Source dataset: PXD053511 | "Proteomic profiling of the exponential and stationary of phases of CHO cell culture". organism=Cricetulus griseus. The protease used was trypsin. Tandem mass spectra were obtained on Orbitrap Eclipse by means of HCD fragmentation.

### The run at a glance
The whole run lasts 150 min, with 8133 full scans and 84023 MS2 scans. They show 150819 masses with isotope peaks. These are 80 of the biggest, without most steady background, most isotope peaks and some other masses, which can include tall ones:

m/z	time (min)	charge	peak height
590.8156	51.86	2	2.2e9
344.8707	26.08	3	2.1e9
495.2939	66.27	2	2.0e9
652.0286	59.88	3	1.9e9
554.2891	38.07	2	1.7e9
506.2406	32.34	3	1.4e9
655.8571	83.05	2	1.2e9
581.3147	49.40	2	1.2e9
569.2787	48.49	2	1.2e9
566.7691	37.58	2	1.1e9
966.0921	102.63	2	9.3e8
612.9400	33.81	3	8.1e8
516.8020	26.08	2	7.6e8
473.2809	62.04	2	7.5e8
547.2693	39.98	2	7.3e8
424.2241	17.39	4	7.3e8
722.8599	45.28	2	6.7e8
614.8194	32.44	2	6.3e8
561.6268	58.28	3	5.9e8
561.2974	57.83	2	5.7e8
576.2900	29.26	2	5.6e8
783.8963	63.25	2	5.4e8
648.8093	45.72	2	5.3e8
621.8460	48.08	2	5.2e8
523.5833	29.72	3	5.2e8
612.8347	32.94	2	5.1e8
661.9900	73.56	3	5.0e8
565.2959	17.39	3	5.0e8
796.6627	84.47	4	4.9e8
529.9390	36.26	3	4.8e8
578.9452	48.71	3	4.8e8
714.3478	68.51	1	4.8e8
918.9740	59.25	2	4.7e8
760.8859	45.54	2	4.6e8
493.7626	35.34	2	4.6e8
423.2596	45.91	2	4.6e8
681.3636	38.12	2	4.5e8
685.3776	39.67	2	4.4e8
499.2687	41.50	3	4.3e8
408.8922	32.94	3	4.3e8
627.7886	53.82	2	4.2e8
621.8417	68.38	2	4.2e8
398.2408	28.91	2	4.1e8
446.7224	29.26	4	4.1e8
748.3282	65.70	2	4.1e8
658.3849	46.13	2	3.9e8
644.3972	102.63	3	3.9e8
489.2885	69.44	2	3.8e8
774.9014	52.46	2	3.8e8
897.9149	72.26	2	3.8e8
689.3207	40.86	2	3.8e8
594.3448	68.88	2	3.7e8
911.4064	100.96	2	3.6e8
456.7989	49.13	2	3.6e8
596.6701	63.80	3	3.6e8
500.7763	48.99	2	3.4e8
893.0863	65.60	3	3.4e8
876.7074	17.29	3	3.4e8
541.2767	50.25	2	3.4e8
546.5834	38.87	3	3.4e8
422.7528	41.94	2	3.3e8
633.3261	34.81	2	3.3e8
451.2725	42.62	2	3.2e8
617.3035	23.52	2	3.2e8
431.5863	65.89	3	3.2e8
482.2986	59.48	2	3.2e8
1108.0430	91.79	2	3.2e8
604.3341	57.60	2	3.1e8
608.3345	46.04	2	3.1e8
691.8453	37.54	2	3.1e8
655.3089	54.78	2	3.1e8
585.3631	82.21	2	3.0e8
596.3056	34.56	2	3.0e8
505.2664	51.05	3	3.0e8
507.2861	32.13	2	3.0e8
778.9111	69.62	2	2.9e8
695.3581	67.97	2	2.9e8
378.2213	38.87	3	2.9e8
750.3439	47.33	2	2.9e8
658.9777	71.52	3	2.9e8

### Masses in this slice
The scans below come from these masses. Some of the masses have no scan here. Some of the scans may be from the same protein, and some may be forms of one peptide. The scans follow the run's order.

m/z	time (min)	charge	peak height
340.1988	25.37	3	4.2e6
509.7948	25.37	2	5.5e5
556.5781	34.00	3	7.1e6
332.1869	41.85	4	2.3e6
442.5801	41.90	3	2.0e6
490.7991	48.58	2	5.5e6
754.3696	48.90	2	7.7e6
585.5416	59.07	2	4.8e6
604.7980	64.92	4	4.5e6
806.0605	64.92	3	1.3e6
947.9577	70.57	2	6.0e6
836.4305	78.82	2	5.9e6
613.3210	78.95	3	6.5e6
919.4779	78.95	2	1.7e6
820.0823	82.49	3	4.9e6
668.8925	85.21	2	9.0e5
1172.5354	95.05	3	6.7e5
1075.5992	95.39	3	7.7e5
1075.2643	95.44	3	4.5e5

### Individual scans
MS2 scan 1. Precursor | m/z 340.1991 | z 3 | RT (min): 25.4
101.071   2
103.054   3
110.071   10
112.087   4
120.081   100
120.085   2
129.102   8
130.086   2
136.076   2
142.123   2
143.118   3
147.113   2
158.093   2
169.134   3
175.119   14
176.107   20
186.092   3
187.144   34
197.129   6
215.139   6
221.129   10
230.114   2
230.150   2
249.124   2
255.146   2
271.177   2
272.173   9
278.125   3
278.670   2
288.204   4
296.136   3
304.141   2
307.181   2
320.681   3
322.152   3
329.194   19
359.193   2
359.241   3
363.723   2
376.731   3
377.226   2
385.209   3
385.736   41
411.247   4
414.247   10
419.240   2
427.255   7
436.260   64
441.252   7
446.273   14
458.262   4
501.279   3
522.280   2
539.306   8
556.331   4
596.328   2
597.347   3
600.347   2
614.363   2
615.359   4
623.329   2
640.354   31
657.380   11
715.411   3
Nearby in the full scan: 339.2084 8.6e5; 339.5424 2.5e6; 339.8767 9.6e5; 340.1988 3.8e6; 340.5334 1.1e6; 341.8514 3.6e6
Annotation: 101.071 (imm. Q) | 112.087 (imm. R-17) | 120.081 (imm. F) | 158.093 (y1-17) | 175.119 (y1) | 187.144 (int TI-28) | 197.129 (int TI-18) | 215.139 (int TI) | 221.129 (a2) | 230.114 (int TQ) | 249.124 (b2) | 255.146 (y2-17) | 272.173 (y2) | 278.670 (y4(2+)) | 320.681 (y5-17(2+)) | 329.194 (y5(2+)) | 376.731 (y6-18(2+)) | 377.226 (y6-17(2+)) | 385.736 (y6(2+)) | 411.247 (y3-17) | 427.255 (y7-18(2+)) | 436.260 (y7(2+)) | 539.306 (y4-17) | 556.331 (y4) | 640.354 (y5-17) | 657.380 (y5)
Best candidate: FTITQRPR (99%)
Protein: Basement membrane-specific heparan sulfate proteoglycan core protein (Hspg2, A0A8C2N3A8)

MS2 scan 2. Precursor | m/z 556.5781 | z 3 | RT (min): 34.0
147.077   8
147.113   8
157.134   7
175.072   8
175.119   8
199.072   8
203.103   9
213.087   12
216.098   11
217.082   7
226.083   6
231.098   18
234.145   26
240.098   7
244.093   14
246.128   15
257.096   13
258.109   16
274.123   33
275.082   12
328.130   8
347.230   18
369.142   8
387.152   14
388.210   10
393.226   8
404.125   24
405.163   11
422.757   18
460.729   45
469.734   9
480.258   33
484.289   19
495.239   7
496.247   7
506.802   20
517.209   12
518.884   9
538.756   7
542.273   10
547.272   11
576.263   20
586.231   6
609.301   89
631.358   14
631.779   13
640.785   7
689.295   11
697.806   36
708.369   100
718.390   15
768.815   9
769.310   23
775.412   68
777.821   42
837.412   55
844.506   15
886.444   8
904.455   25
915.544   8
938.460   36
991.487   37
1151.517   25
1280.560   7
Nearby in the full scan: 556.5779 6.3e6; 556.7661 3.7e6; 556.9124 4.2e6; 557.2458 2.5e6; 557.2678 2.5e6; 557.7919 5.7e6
Annotation: 147.113 (y1) | 199.072 (int SE-18) | 216.098 (int NE-28) | 217.082 (int SE) | 226.083 (int NE-18) | 234.145 (y2) | 244.093 (int NE) | 246.128 (a2) | 274.123 (b2) | 275.082 (int C[+57.0215]N) | 347.230 (y3) | 388.210 (y7(2+)) | 404.125 (int C[+57.0215]NE) | 484.289 (y4) | 496.247 (y9(2+)) | 517.209 (b4) | 518.884 (y13(3+)) | 576.263 (y10(2+)) | 631.358 (y5) | 631.779 (y11-18(2+)) | 640.785 (y11(2+)) | 689.295 (y12-17(2+)) | 697.806 (y12(2+)) | 718.390 (y6) | 768.815 (y13-18(2+)) | 769.310 (y13-17(2+)) | 775.412 (y7) | 777.821 (y13(2+)) | 886.444 (y8-18) | 904.455 (y8) | 991.487 (y9) | 1151.517 (y10) | 1280.560 (y11)
Best candidate: LC[+57.0215]NEC[+57.0215]SEGSFHLSK (99%)
Protein: Basement membrane-specific heparan sulfate proteoglycan core protein (Hspg2, A0A8C2N3A8)
Further peaks fit a co-eluting peptide: SSTEVESFAR, 2+, precursor 556.77. Ions: 175.072 (b2) | 175.119 (y1) | 393.226 (y3) | 405.163 (b4) | 480.258 (y4) | 609.301 (y5) | 708.369 (y6) | 837.412 (y7) | 938.460 (y8)

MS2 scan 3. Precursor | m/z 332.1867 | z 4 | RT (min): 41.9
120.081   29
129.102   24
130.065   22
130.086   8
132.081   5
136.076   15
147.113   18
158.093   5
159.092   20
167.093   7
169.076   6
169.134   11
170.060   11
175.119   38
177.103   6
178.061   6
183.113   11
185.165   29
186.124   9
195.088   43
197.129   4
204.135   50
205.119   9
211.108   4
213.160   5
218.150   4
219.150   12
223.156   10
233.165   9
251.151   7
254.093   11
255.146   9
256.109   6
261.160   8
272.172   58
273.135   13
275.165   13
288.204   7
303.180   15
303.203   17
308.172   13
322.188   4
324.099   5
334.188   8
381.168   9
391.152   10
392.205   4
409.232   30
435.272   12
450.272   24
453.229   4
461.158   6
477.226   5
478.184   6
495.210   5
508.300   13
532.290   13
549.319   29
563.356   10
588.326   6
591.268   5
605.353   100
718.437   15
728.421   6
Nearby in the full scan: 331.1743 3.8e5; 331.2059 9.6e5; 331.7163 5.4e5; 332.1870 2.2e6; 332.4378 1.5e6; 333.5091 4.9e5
Annotation: 158.093 (y1-17) | 159.092 (imm. W) | 175.119 (y1) | 205.119 (y3(2+)) | 211.108 (b2-17) | 255.146 (y2-17) | 272.172 (y2) | 303.180 (y5(2+)) | 308.172 (int GHI) | 334.188 (int PVH) | 381.168 (int WGH) | 392.205 (y3-17) | 409.232 (y3) | 453.229 (b4-18) | 495.210 (int NWGH) | 508.300 (y4) | 588.326 (y5-17) | 591.268 (b5-17) | 605.353 (y5) | 718.437 (y6)
Best candidate: LNWGHIPVHPR (99%)
Protein: Basement membrane-specific heparan sulfate proteoglycan core protein (Hspg2, A0A8C2N3A8)

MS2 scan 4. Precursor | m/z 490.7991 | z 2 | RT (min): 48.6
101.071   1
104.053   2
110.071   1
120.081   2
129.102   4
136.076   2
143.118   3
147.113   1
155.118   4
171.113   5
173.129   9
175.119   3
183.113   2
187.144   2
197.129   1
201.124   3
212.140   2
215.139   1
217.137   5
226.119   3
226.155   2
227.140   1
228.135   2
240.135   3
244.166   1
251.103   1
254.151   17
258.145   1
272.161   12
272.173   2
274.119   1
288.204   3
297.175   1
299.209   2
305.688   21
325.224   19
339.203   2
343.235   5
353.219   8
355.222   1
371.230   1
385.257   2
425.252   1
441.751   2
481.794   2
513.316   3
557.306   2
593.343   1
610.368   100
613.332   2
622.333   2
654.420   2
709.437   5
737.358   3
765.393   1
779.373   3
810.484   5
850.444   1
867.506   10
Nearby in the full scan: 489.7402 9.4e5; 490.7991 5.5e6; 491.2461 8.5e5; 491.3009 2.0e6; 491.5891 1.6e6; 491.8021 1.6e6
Annotation: 101.071 (imm. Q) | 143.118 (a2) | 171.113 (b2) | 173.129 (int TV-28) | 175.119 (y1) | 183.113 (int TV-18) | 197.129 (int VP) | 201.124 (int TV) | 226.119 (int PQ) | 240.135 (int GTV-18) | 244.166 (a3) | 254.151 (b3-18) | 258.145 (int GTV) | 272.161 (b3) | 272.173 (y2) | 297.175 (y5-17(2+)) | 305.688 (y5(2+)) | 339.203 (int PQI) | 343.235 (a4) | 353.219 (b4-18) | 355.222 (y6(2+)) | 371.230 (b4) | 385.257 (y3) | 425.252 (y8-18(2+)) | 481.794 (p-18(2+)) | 513.316 (y4) | 593.343 (y5-17) | 610.368 (y5) | 810.484 (y7) | 867.506 (y8)
Best candidate: LGTVPQIPR (99%)
Protein: Basement membrane-specific heparan sulfate proteoglycan core protein (Hspg2, A0A8C2N3A8)

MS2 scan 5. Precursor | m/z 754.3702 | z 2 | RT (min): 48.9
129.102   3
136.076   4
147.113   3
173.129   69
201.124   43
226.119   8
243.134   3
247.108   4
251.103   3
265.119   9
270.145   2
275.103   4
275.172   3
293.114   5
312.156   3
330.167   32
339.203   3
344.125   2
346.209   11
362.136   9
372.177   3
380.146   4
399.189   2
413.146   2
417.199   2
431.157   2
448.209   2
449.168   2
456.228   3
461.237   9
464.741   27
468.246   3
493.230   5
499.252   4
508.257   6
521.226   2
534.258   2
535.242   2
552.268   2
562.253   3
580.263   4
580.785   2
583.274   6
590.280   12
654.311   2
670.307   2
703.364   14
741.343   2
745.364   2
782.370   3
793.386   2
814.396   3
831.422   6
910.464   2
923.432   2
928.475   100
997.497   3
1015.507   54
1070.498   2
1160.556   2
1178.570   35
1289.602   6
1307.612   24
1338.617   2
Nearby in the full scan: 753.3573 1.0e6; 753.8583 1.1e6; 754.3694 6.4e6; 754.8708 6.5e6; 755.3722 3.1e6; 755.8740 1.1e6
Annotation: 129.102 (y1-18) | 136.076 (imm. Y) | 147.113 (y1) | 173.129 (a2) | 201.124 (b2) | 226.119 (int PQ) | 243.134 (int IE) | 251.103 (int YS) | 265.119 (int EY-28) | 275.103 (int EY-18) | 275.172 (y3) | 293.114 (int EY) | 312.156 (b3-18) | 330.167 (b3) | 339.203 (int PQL) | 346.209 (y4) | 362.136 (int EYS-18) | 380.146 (int EYS) | 456.228 (y9-17(2+)) | 461.237 (y5) | 464.741 (y9(2+)) | 468.246 (int PQLE) | 493.230 (b4) | 499.252 (y10-18(2+)) | 508.257 (y10(2+)) | 552.268 (a5) | 562.253 (b5-18) | 580.263 (b5) | 580.785 (y11-18(2+)) | 583.274 (int PQLED) | 590.280 (y6) | 654.311 (y12(2+)) | 703.364 (y7) | 745.364 (p-18(2+)) | 814.396 (y8-17) | 831.422 (y8) | 910.464 (y9-18) | 928.475 (y9) | 997.497 (y10-18) | 1015.507 (y10) | 1160.556 (y11-18) | 1178.570 (y11) | 1289.602 (y12-18) | 1307.612 (y12)
Best candidate: SIEYSPQLEDAGAK (99%)
Protein: Basement membrane-specific heparan sulfate proteoglycan core protein (Hspg2, A0A8C2N3A8)

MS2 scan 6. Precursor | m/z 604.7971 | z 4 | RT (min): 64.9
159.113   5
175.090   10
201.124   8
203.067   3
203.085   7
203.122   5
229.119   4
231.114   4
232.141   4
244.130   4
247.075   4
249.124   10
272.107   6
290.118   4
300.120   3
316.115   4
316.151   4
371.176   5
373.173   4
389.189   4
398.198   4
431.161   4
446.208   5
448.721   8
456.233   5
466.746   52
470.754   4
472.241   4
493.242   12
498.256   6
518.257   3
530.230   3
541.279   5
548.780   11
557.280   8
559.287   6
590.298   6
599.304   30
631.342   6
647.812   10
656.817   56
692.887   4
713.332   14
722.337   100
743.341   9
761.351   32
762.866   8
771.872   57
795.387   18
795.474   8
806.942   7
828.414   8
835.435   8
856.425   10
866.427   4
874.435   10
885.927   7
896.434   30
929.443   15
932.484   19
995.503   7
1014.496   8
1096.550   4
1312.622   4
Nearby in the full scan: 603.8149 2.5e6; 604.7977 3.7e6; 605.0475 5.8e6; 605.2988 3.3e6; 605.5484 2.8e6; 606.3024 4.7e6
Annotation: 175.090 (a2) | 201.124 (int LS) | 203.067 (int SD) | 203.085 (b2) | 203.122 (int VM-28) | 229.119 (int DI) | 231.114 (int VM) | 232.141 (y2) | 244.130 (int SVG) | 247.075 (int MD) | 272.107 (b3-18) | 290.118 (b3) | 316.151 (int LSD) | 371.176 (b4-18) | 373.173 (int GLSD) | 389.189 (b4) | 398.198 (y7(2+)) | 446.208 (b5) | 448.721 (y8(2+)) | 456.233 (y4) | 498.256 (y9(2+)) | 541.279 (b6-18) | 548.780 (y10(2+)) | 557.280 (y5) | 559.287 (b6) | 590.298 (y11-18(2+)) | 599.304 (y11(2+)) | 647.812 (y12-18(2+)) | 656.817 (y12(2+)) | 713.332 (y13-18(2+)) | 722.337 (y13(2+)) | 743.341 (b8-18) | 761.351 (b8) | 762.866 (y14-18(2+)) | 771.872 (y14(2+)) | 795.387 (y7) | 828.414 (y15(2+)) | 856.425 (b9-18) | 874.435 (b9) | 885.927 (y16(2+)) | 896.434 (y8) | 929.443 (y17(2+)) | 995.503 (y9) | 1014.496 (y19(2+)) | 1096.550 (y10) | 1312.622 (y12)
Best candidate: MASVGLSDIVMDTTVTHTTSHGR (99%)
Protein: Basement membrane-specific heparan sulfate proteoglycan core protein (Hspg2, A0A8C2N3A8)

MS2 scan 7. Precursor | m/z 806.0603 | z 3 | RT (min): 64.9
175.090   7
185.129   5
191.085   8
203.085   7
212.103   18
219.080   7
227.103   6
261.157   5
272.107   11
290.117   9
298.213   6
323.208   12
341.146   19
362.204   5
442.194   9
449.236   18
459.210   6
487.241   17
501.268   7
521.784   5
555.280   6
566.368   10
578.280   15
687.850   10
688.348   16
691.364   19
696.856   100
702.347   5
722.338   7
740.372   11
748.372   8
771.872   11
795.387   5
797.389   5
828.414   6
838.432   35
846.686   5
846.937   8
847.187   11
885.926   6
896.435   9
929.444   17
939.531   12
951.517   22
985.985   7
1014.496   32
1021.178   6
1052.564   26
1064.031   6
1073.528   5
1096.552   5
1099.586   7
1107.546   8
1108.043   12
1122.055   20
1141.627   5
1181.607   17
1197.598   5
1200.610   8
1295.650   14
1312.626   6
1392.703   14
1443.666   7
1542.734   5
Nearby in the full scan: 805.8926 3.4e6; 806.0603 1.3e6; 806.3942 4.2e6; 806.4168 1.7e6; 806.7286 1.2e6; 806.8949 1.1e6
Same neutral mass as scan 6, in a different charge state and at about the same time. The peaks in common include scan 6's y10, y12, y13(2+), y14(2+), y15(2+), y16(2+), y17(2+) and y19(2+).
Annotation: 175.090 (a2) | 203.085 (b2) | 272.107 (b3-18) | 290.117 (b3) | 722.338 (y13(2+)) | 771.872 (y14(2+)) | 795.387 (y7) | 828.414 (y15(2+)) | 885.926 (y16(2+)) | 896.435 (y8) | 929.444 (y17(2+)) | 985.985 (y18(2+)) | 1014.496 (y19(2+)) | 1064.031 (y20(2+)) | 1096.552 (y10) | 1107.546 (y21(2+)) | 1108.043 (y21(2+) M+1) | 1197.598 (y11) | 1312.626 (y12) | 1443.666 (y13) | 1542.734 (y14)
Best candidate: MASVGLSDIVMDTTVTHTTSHGR (99%)
Protein: Basement membrane-specific heparan sulfate proteoglycan core protein (Hspg2, A0A8C2N3A8)
Further peaks fit a co-eluting peptide: MSPNETLFLESTNK, 2+, precursor 805.89. Ions: 219.080 (b2) | 261.157 (y2) | 362.204 (y3) | 449.236 (y4) | 578.280 (y5) | 691.364 (y6) | 838.432 (y7) | 951.517 (y8) | 1052.564 (y9) | 1181.607 (y10) | 1295.650 (y11) | 1392.703 (y12)

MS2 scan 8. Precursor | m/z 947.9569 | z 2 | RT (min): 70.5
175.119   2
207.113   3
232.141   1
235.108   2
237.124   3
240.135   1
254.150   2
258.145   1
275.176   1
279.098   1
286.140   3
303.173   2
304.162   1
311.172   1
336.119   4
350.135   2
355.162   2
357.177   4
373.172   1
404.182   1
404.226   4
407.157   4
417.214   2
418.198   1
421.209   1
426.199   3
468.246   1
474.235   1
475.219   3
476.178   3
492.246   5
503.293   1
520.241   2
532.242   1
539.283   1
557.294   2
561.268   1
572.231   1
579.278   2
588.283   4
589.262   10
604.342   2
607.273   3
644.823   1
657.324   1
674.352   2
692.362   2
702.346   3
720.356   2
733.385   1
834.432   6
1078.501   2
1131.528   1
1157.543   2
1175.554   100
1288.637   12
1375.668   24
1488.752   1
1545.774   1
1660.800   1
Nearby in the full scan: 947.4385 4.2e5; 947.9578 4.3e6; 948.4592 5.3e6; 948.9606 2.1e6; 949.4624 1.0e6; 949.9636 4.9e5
Annotation: 175.119 (y1) | 207.113 (a2) | 232.141 (y2) | 235.108 (b2) | 240.135 (int GLS-18) | 258.145 (int GLS) | 279.098 (int YD) | 286.140 (int DGL) | 336.119 (int YDG) | 350.135 (b3) | 373.172 (int DGLS) | 404.226 (y4) | 407.157 (b4) | 492.246 (a5) | 503.293 (y5) | 520.241 (b5) | 579.278 (y11-18(2+)) | 588.283 (y11(2+)) | 589.262 (b6-18) | 604.342 (y6) | 607.273 (b6) | 644.823 (y12(2+)) | 692.362 (a7) | 702.346 (b7-18) | 720.356 (b7) | 733.385 (y7) | 834.432 (y8) | 1078.501 (y10) | 1157.543 (y11-18) | 1175.554 (y11) | 1288.637 (y12) | 1375.668 (y13) | 1488.752 (y14) | 1545.774 (y15) | 1660.800 (y16)
Best candidate: AYDGLSLPEDTETVTAGR (99%)
Protein: Basement membrane-specific heparan sulfate proteoglycan core protein (Hspg2, A0A8C2N3A8)

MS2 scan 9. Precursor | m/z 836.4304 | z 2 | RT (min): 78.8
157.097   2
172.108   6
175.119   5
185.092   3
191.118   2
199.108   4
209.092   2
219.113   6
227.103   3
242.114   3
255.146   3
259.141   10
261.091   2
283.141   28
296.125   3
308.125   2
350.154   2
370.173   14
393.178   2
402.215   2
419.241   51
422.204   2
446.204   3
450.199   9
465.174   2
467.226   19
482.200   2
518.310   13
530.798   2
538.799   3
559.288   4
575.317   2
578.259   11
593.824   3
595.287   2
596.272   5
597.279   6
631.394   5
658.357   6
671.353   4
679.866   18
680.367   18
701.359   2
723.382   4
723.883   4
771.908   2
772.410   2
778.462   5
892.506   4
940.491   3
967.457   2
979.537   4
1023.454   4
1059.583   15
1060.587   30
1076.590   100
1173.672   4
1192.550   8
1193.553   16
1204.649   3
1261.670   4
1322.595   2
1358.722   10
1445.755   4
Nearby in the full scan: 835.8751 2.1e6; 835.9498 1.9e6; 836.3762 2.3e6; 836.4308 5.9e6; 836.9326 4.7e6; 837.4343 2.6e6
Annotation: 157.097 (int PS-28) | 175.119 (y1) | 185.092 (int PS) | 199.108 (a2) | 209.092 (b2-18) | 227.103 (b2) | 242.114 (int SPG) | 283.141 (int PGQ) | 296.125 (b3-18) | 370.173 (int SPGQ) | 393.178 (b4-18) | 402.215 (y3-17) | 419.241 (y3) | 446.204 (int PSNF) | 450.199 (b5-18) | 467.226 (int PSPGQ) | 518.310 (y4) | 538.799 (y9(2+)) | 559.288 (int PSNFI) | 578.259 (b6-18) | 593.824 (y10-18(2+)) | 596.272 (b6) | 631.394 (y5) | 658.357 (int PSNFIV) | 671.353 (y12-17(2+)) | 679.866 (y12(2+)) | 680.367 (y12(2+) M+1) | 723.382 (y13(2+)) | 723.883 (y13(2+) M+1) | 771.908 (y14(2+)) | 772.410 (y14(2+) M+1) | 778.462 (y6) | 892.506 (y7) | 979.537 (y8) | 1023.454 (b10-18) | 1076.590 (y9) | 1204.649 (y10) | 1261.670 (y11) | 1358.722 (y12) | 1445.755 (y13)
Best candidate: EPSPGQPSNFIVPFR (99%)
Protein: Basement membrane-specific heparan sulfate proteoglycan core protein (Hspg2, A0A8C2N3A8)

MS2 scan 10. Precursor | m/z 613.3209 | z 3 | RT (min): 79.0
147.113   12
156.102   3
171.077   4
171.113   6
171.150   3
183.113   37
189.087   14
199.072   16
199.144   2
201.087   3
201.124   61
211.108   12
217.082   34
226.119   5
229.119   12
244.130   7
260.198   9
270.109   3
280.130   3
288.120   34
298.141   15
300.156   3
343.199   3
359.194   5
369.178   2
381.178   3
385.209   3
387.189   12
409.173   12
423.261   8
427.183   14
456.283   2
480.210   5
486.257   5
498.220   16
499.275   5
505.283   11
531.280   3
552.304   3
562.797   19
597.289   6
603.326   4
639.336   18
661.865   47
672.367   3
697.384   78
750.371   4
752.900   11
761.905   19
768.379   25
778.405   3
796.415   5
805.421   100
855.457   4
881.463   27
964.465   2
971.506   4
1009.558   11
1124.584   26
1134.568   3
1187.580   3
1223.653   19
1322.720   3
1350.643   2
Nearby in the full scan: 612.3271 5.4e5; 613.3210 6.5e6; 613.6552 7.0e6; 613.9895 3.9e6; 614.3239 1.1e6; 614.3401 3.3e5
Annotation: 147.113 (y1) | 171.113 (int AV) | 171.150 (int VV-28) | 189.087 (int SE-28) | 199.072 (int SE-18) | 199.144 (int VV) | 201.087 (int EA) | 201.124 (a2) | 211.108 (b2-18) | 217.082 (int SE) | 229.119 (b2) | 244.130 (int DK) | 260.198 (y2) | 270.109 (int SEA-18) | 288.120 (int SEA) | 298.141 (b3-18) | 300.156 (int EAV) | 343.199 (int VDK) | 385.209 (int AVVD) | 387.189 (int VSEA) | 423.261 (y3) | 427.183 (b4-18) | 456.283 (int VDKL) | 486.257 (int DKLE) | 498.220 (b5-18) | 505.283 (y8(2+)) | 552.304 (y4) | 562.797 (y9(2+)) | 597.289 (b6-18) | 603.326 (y10-18(2+)) | 639.336 (y5) | 661.865 (y11(2+)) | 697.384 (y12(2+)) | 750.371 (y6-18) | 752.900 (y13-18(2+)) | 761.905 (y13(2+)) | 768.379 (y6) | 796.415 (y14-18(2+)) | 805.421 (y14(2+)) | 881.463 (y7) | 1009.558 (y8) | 1124.584 (y9) | 1223.653 (y10) | 1322.720 (y11)
Best candidate: EVSEAVVDKLESEYLK (99%)
Protein: Basement membrane-specific heparan sulfate proteoglycan core protein (Hspg2, A0A8C2N3A8)

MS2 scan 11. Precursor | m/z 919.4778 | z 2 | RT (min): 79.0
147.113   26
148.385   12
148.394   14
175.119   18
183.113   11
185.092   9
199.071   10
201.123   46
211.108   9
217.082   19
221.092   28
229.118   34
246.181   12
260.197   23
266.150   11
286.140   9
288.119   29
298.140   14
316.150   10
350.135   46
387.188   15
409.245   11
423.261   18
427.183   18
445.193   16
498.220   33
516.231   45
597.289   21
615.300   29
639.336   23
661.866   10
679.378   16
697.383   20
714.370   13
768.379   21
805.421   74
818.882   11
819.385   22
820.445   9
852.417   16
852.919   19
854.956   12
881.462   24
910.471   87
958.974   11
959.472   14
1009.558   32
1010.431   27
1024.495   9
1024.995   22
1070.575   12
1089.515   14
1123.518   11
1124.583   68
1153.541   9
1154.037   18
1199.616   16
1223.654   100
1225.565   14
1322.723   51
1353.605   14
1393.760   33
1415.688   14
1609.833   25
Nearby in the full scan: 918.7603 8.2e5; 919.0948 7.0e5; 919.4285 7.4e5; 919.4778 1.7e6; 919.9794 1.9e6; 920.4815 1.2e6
The same neutral mass as scan 10, at another charge and at about the same time. Recurring here: that scan's y7, y8, y9, y10, y11, y11(2+), y12(2+) and y14(2+).
Annotation: 147.113 (y1) | 199.071 (int SE-18) | 201.123 (a2) | 211.108 (b2-18) | 217.082 (int SE) | 229.118 (b2) | 260.197 (y2) | 288.119 (int SEA) | 298.140 (b3-18) | 316.150 (b3) | 387.188 (int VSEA) | 423.261 (y3) | 427.183 (b4-18) | 445.193 (b4) | 498.220 (b5-18) | 516.231 (b5) | 597.289 (b6-18) | 615.300 (b6) | 639.336 (y5) | 661.866 (y11(2+)) | 697.383 (y12(2+)) | 714.370 (b7) | 768.379 (y6) | 805.421 (y14(2+)) | 854.956 (y15(2+)) | 881.462 (y7) | 910.471 (p-18(2+)) | 1009.558 (y8) | 1070.575 (b10) | 1124.583 (y9) | 1199.616 (b11) | 1223.654 (y10) | 1322.723 (y11) | 1393.760 (y12) | 1415.688 (b13) | 1609.833 (y14)
Best candidate: EVSEAVVDKLESEYLK (99%)
Protein: Basement membrane-specific heparan sulfate proteoglycan core protein (Hspg2, A0A8C2N3A8)

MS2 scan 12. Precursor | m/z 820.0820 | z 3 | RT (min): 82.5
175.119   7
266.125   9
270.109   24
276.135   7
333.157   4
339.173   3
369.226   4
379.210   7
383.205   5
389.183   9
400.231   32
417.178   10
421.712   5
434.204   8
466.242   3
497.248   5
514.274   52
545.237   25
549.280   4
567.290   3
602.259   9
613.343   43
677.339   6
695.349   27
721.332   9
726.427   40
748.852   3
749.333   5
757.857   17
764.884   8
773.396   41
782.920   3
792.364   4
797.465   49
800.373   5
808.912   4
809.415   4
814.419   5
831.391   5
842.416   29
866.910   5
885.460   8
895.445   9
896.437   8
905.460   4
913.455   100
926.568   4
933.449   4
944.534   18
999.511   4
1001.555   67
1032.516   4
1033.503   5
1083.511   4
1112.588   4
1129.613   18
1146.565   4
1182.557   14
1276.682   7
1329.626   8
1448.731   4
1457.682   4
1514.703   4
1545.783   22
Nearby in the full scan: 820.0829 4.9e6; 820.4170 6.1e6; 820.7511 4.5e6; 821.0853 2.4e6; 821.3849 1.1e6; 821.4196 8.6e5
Annotation: 175.119 (y1) | 266.125 (b2) | 270.109 (int PGD) | 276.135 (int QF) | 333.157 (int FQG) | 339.173 (b6-18(2+)) | 379.210 (b3) | 383.205 (y3-17) | 400.231 (y3) | 417.178 (int PGDF) | 421.712 (b7(2+)) | 466.242 (b4) | 497.248 (y4-17) | 514.274 (y4) | 545.237 (int PGDFQ) | 549.280 (b5-18) | 567.290 (b5) | 602.259 (int PGDFQG) | 613.343 (y5) | 677.339 (b6-18) | 695.349 (b6) | 726.427 (y6) | 748.852 (b14-18(2+)) | 757.857 (b14(2+)) | 764.884 (y14-17(2+)) | 773.396 (y14(2+)) | 797.465 (y7) | 808.912 (y15(2+)) | 809.415 (y15(2+) M+1) | 814.419 (a7) | 831.391 (b15(2+)) | 842.416 (b7) | 866.910 (b16(2+)) | 885.460 (a8) | 895.445 (b8-18) | 913.455 (b8) | 944.534 (y8) | 1001.555 (y9) | 1112.588 (y10-17) | 1129.613 (y10) | 1182.557 (b11) | 1276.682 (y11) | 1329.626 (b12) | 1448.731 (y13) | 1457.682 (b13) | 1514.703 (b14) | 1545.783 (y14)
Best candidate: HQISTQFAPGDFQGFALVNPQR (99%)
Protein: Basement membrane-specific heparan sulfate proteoglycan core protein (Hspg2, A0A8C2N3A8)

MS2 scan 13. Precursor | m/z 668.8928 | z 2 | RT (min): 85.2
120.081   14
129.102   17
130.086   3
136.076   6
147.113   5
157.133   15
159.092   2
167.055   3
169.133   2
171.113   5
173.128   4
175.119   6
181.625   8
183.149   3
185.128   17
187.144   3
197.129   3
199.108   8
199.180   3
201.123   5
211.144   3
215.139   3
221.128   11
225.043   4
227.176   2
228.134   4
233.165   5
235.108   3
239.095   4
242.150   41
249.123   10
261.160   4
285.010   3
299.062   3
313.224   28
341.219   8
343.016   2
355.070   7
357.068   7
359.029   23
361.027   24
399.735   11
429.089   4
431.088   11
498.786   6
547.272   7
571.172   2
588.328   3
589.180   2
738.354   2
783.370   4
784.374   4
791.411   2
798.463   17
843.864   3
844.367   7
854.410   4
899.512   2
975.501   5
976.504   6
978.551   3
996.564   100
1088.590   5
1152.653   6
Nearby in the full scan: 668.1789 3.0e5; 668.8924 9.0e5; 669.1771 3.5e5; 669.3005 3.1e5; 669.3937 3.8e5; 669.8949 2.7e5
Annotation: 157.133 (a2) | 159.092 (imm. W) | 169.133 (int VP-28) | 171.113 (int IG) | 175.119 (y1) | 183.149 (int PI-28) | 185.128 (b2) | 197.129 (int VP) | 199.108 (int PT) | 199.180 (int II-28) | 211.144 (int PI) | 227.176 (int II) | 228.134 (int IN) | 242.150 (b3) | 313.224 (a4) | 341.219 (b4) | 399.735 (y6(2+)) | 498.786 (y8(2+)) | 588.328 (y4) | 798.463 (y6) | 899.512 (y7) | 978.551 (y8-18) | 996.564 (y8) | 1152.653 (y10)
Best candidate: AIGVPTPIINWR (99%)
Protein: Basement membrane-specific heparan sulfate proteoglycan core protein (Hspg2, A0A8C2N3A8)

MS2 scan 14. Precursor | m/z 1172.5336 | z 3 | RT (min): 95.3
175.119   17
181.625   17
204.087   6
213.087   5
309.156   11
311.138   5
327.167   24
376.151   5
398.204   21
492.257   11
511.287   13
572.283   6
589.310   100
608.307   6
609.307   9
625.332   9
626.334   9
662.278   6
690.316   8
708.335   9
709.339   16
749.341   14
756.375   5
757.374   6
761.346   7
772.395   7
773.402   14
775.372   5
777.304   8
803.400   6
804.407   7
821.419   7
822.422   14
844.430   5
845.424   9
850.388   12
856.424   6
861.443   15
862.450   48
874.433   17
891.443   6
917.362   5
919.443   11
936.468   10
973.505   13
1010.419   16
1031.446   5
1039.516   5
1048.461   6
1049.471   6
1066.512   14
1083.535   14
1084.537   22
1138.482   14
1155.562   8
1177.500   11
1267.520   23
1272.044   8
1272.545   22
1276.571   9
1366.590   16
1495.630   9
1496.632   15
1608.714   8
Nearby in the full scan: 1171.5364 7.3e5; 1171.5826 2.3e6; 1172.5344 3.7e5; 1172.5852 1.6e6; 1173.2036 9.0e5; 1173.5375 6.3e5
Annotation: 175.119 (y1) | 376.151 (int PDY) | 492.257 (y4) | 572.283 (y5-17) | 589.310 (y5) | 662.278 (int PDYTGQ) | 690.316 (b7) | 749.341 (y6) | 803.400 (b8) | 850.388 (y7) | 856.424 (b9-18) | 874.433 (b9) | 973.505 (b10) | 1010.419 (y8) | 1138.482 (y9) | 1267.520 (y10) | 1272.044 (y22(2+)) | 1272.545 (y22(2+) M+1) | 1366.590 (y11) | 1495.630 (y12) | 1496.632 (y12 M+1) | 1608.714 (y13)
Best candidate: VSGISMDIAVPDYTGQDSALEVEQC[+57.0215]TC[+57.0215]PPGYR (90%)
Protein: Basement membrane-specific heparan sulfate proteoglycan core protein (Hspg2, A0A8C2N3A8)

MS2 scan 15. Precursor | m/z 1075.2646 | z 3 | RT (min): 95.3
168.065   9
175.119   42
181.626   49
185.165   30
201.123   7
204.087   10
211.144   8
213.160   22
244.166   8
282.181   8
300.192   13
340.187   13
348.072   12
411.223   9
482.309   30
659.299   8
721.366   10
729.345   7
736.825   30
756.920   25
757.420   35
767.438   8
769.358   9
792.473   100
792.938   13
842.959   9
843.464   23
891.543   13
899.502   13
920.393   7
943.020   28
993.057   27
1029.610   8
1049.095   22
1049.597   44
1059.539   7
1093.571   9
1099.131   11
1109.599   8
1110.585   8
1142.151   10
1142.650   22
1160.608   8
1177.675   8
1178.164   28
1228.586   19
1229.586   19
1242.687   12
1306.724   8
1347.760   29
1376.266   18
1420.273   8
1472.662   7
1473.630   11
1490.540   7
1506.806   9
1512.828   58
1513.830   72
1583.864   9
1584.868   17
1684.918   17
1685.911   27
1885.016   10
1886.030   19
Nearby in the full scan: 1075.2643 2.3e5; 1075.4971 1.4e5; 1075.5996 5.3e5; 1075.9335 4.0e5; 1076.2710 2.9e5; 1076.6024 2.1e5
Annotation: 175.119 (y1) | 185.165 (a2) | 201.123 (int LS) | 211.144 (int PL) | 213.160 (b2) | 282.181 (b3-18) | 300.192 (b3) | 340.187 (int PLE) | 411.223 (int PLEA) | 482.309 (y4) | 756.920 (y15(2+)) | 757.420 (y15(2+) M+1) | 792.473 (y8) | 842.959 (y17(2+)) | 891.543 (y9) | 899.502 (y18(2+)) | 943.020 (y19(2+)) | 1049.095 (y21(2+)) | 1049.597 (y21(2+) M+1) | 1142.151 (y23(2+)) | 1142.650 (y23(2+) M+1) | 1420.273 (b30(2+)) | 1512.828 (y15) | 1513.830 (y15 M+1) | 1583.864 (y16) | 1584.868 (y16 M+1) | 1684.918 (y17) | 1685.911 (y17 M+1) | 1885.016 (y19) | 1886.030 (y19 M+1)
Best candidate: VLSSSGPLEASVLVSITAPTTNAHVPGGVPPIR (90%)
Protein: a variant or close relative of Basement membrane-specific heparan sulfate proteoglycan core protein (Hspg2, A0A8C2N3A8)

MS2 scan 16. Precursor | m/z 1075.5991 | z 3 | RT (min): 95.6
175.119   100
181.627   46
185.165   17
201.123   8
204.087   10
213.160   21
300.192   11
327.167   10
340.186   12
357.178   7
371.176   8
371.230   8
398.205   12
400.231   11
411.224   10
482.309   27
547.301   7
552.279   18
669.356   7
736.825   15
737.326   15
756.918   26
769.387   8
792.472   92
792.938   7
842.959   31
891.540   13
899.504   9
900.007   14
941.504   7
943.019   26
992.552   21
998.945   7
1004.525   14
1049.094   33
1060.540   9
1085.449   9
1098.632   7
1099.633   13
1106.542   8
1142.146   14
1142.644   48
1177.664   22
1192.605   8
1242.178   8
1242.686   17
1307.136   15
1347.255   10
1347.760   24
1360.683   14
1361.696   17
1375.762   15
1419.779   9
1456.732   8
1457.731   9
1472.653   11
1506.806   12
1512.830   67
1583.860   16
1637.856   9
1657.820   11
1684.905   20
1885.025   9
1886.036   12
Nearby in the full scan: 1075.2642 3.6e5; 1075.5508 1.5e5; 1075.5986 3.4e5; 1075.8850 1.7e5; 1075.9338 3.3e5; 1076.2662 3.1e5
Annotation: 175.119 (y1) | 185.165 (a2) | 201.123 (int LS) | 213.160 (b2) | 300.192 (b3) | 340.186 (int PLE) | 371.230 (int ASVL) | 411.224 (int PLEA) | 482.309 (y4) | 756.918 (y15(2+)) | 792.472 (y8) | 842.959 (y17(2+)) | 891.540 (y9) | 899.504 (y18(2+)) | 900.007 (y18(2+) M+1) | 943.019 (y19(2+)) | 992.552 (y20(2+)) | 1049.094 (y21(2+)) | 1098.632 (y22(2+)) | 1099.633 (y11) | 1142.146 (y23(2+)) | 1142.644 (y23(2+) M+1) | 1177.664 (y24(2+)) | 1242.178 (y25(2+)) | 1242.686 (y25(2+) M+1) | 1347.255 (y27(2+)) | 1347.760 (y27(2+) M+1) | 1375.762 (y28(2+)) | 1512.830 (y15) | 1583.860 (y16) | 1684.905 (y17) | 1885.025 (y19) | 1886.036 (y19 M+1)
Best candidate: VLSSSGPLEASVLVSITAPTTNAHVPGGVPPIR selected as M+1 (99%)
Protein: a variant or close relative of Basement membrane-specific heparan sulfate proteoglycan core protein (Hspg2, A0A8C2N3A8)

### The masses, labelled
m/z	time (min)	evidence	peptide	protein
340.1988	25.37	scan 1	FTITQRPR	Hspg2
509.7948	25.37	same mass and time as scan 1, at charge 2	FTITQRPR	Hspg2
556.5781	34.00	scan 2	LC[+57.0215]NEC[+57.0215]SEGSFHLSK	Hspg2
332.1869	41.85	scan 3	LNWGHIPVHPR	Hspg2
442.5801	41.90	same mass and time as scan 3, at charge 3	LNWGHIPVHPR	Hspg2
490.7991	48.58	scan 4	LGTVPQIPR	Hspg2
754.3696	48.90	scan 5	SIEYSPQLEDAGAK	Hspg2
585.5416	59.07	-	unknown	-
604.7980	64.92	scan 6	MASVGLSDIVMDTTVTHTTSHGR	Hspg2
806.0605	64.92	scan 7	MASVGLSDIVMDTTVTHTTSHGR	Hspg2
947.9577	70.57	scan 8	AYDGLSLPEDTETVTAGR	Hspg2
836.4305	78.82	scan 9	EPSPGQPSNFIVPFR	Hspg2
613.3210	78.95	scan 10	EVSEAVVDKLESEYLK	Hspg2
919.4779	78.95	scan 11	EVSEAVVDKLESEYLK	Hspg2
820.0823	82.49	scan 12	HQISTQFAPGDFQGFALVNPQR	Hspg2
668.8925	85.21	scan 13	AIGVPTPIINWR	Hspg2
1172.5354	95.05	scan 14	VSGISMDIAVPDYTGQDSALEVEQC[+57.0215]TC[+57.0215]PPGYR	Hspg2
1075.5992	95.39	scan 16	VLSSSGPLEASVLVSITAPTTNAHVPGGVPPIR selected as M+1	a variant or close relative of Hspg2
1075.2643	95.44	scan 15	VLSSSGPLEASVLVSITAPTTNAHVPGGVPPIR	a variant or close relative of Hspg2

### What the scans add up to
- Scans 1, 2, 3, 4, 5, 6, 7, 8, 9, 10, 11, 12, 13, 14, 15 and 16: 13 peptides of Basement membrane-specific heparan sulfate proteoglycan core protein (Hspg2, A0A8C2N3A8) or of its close relatives.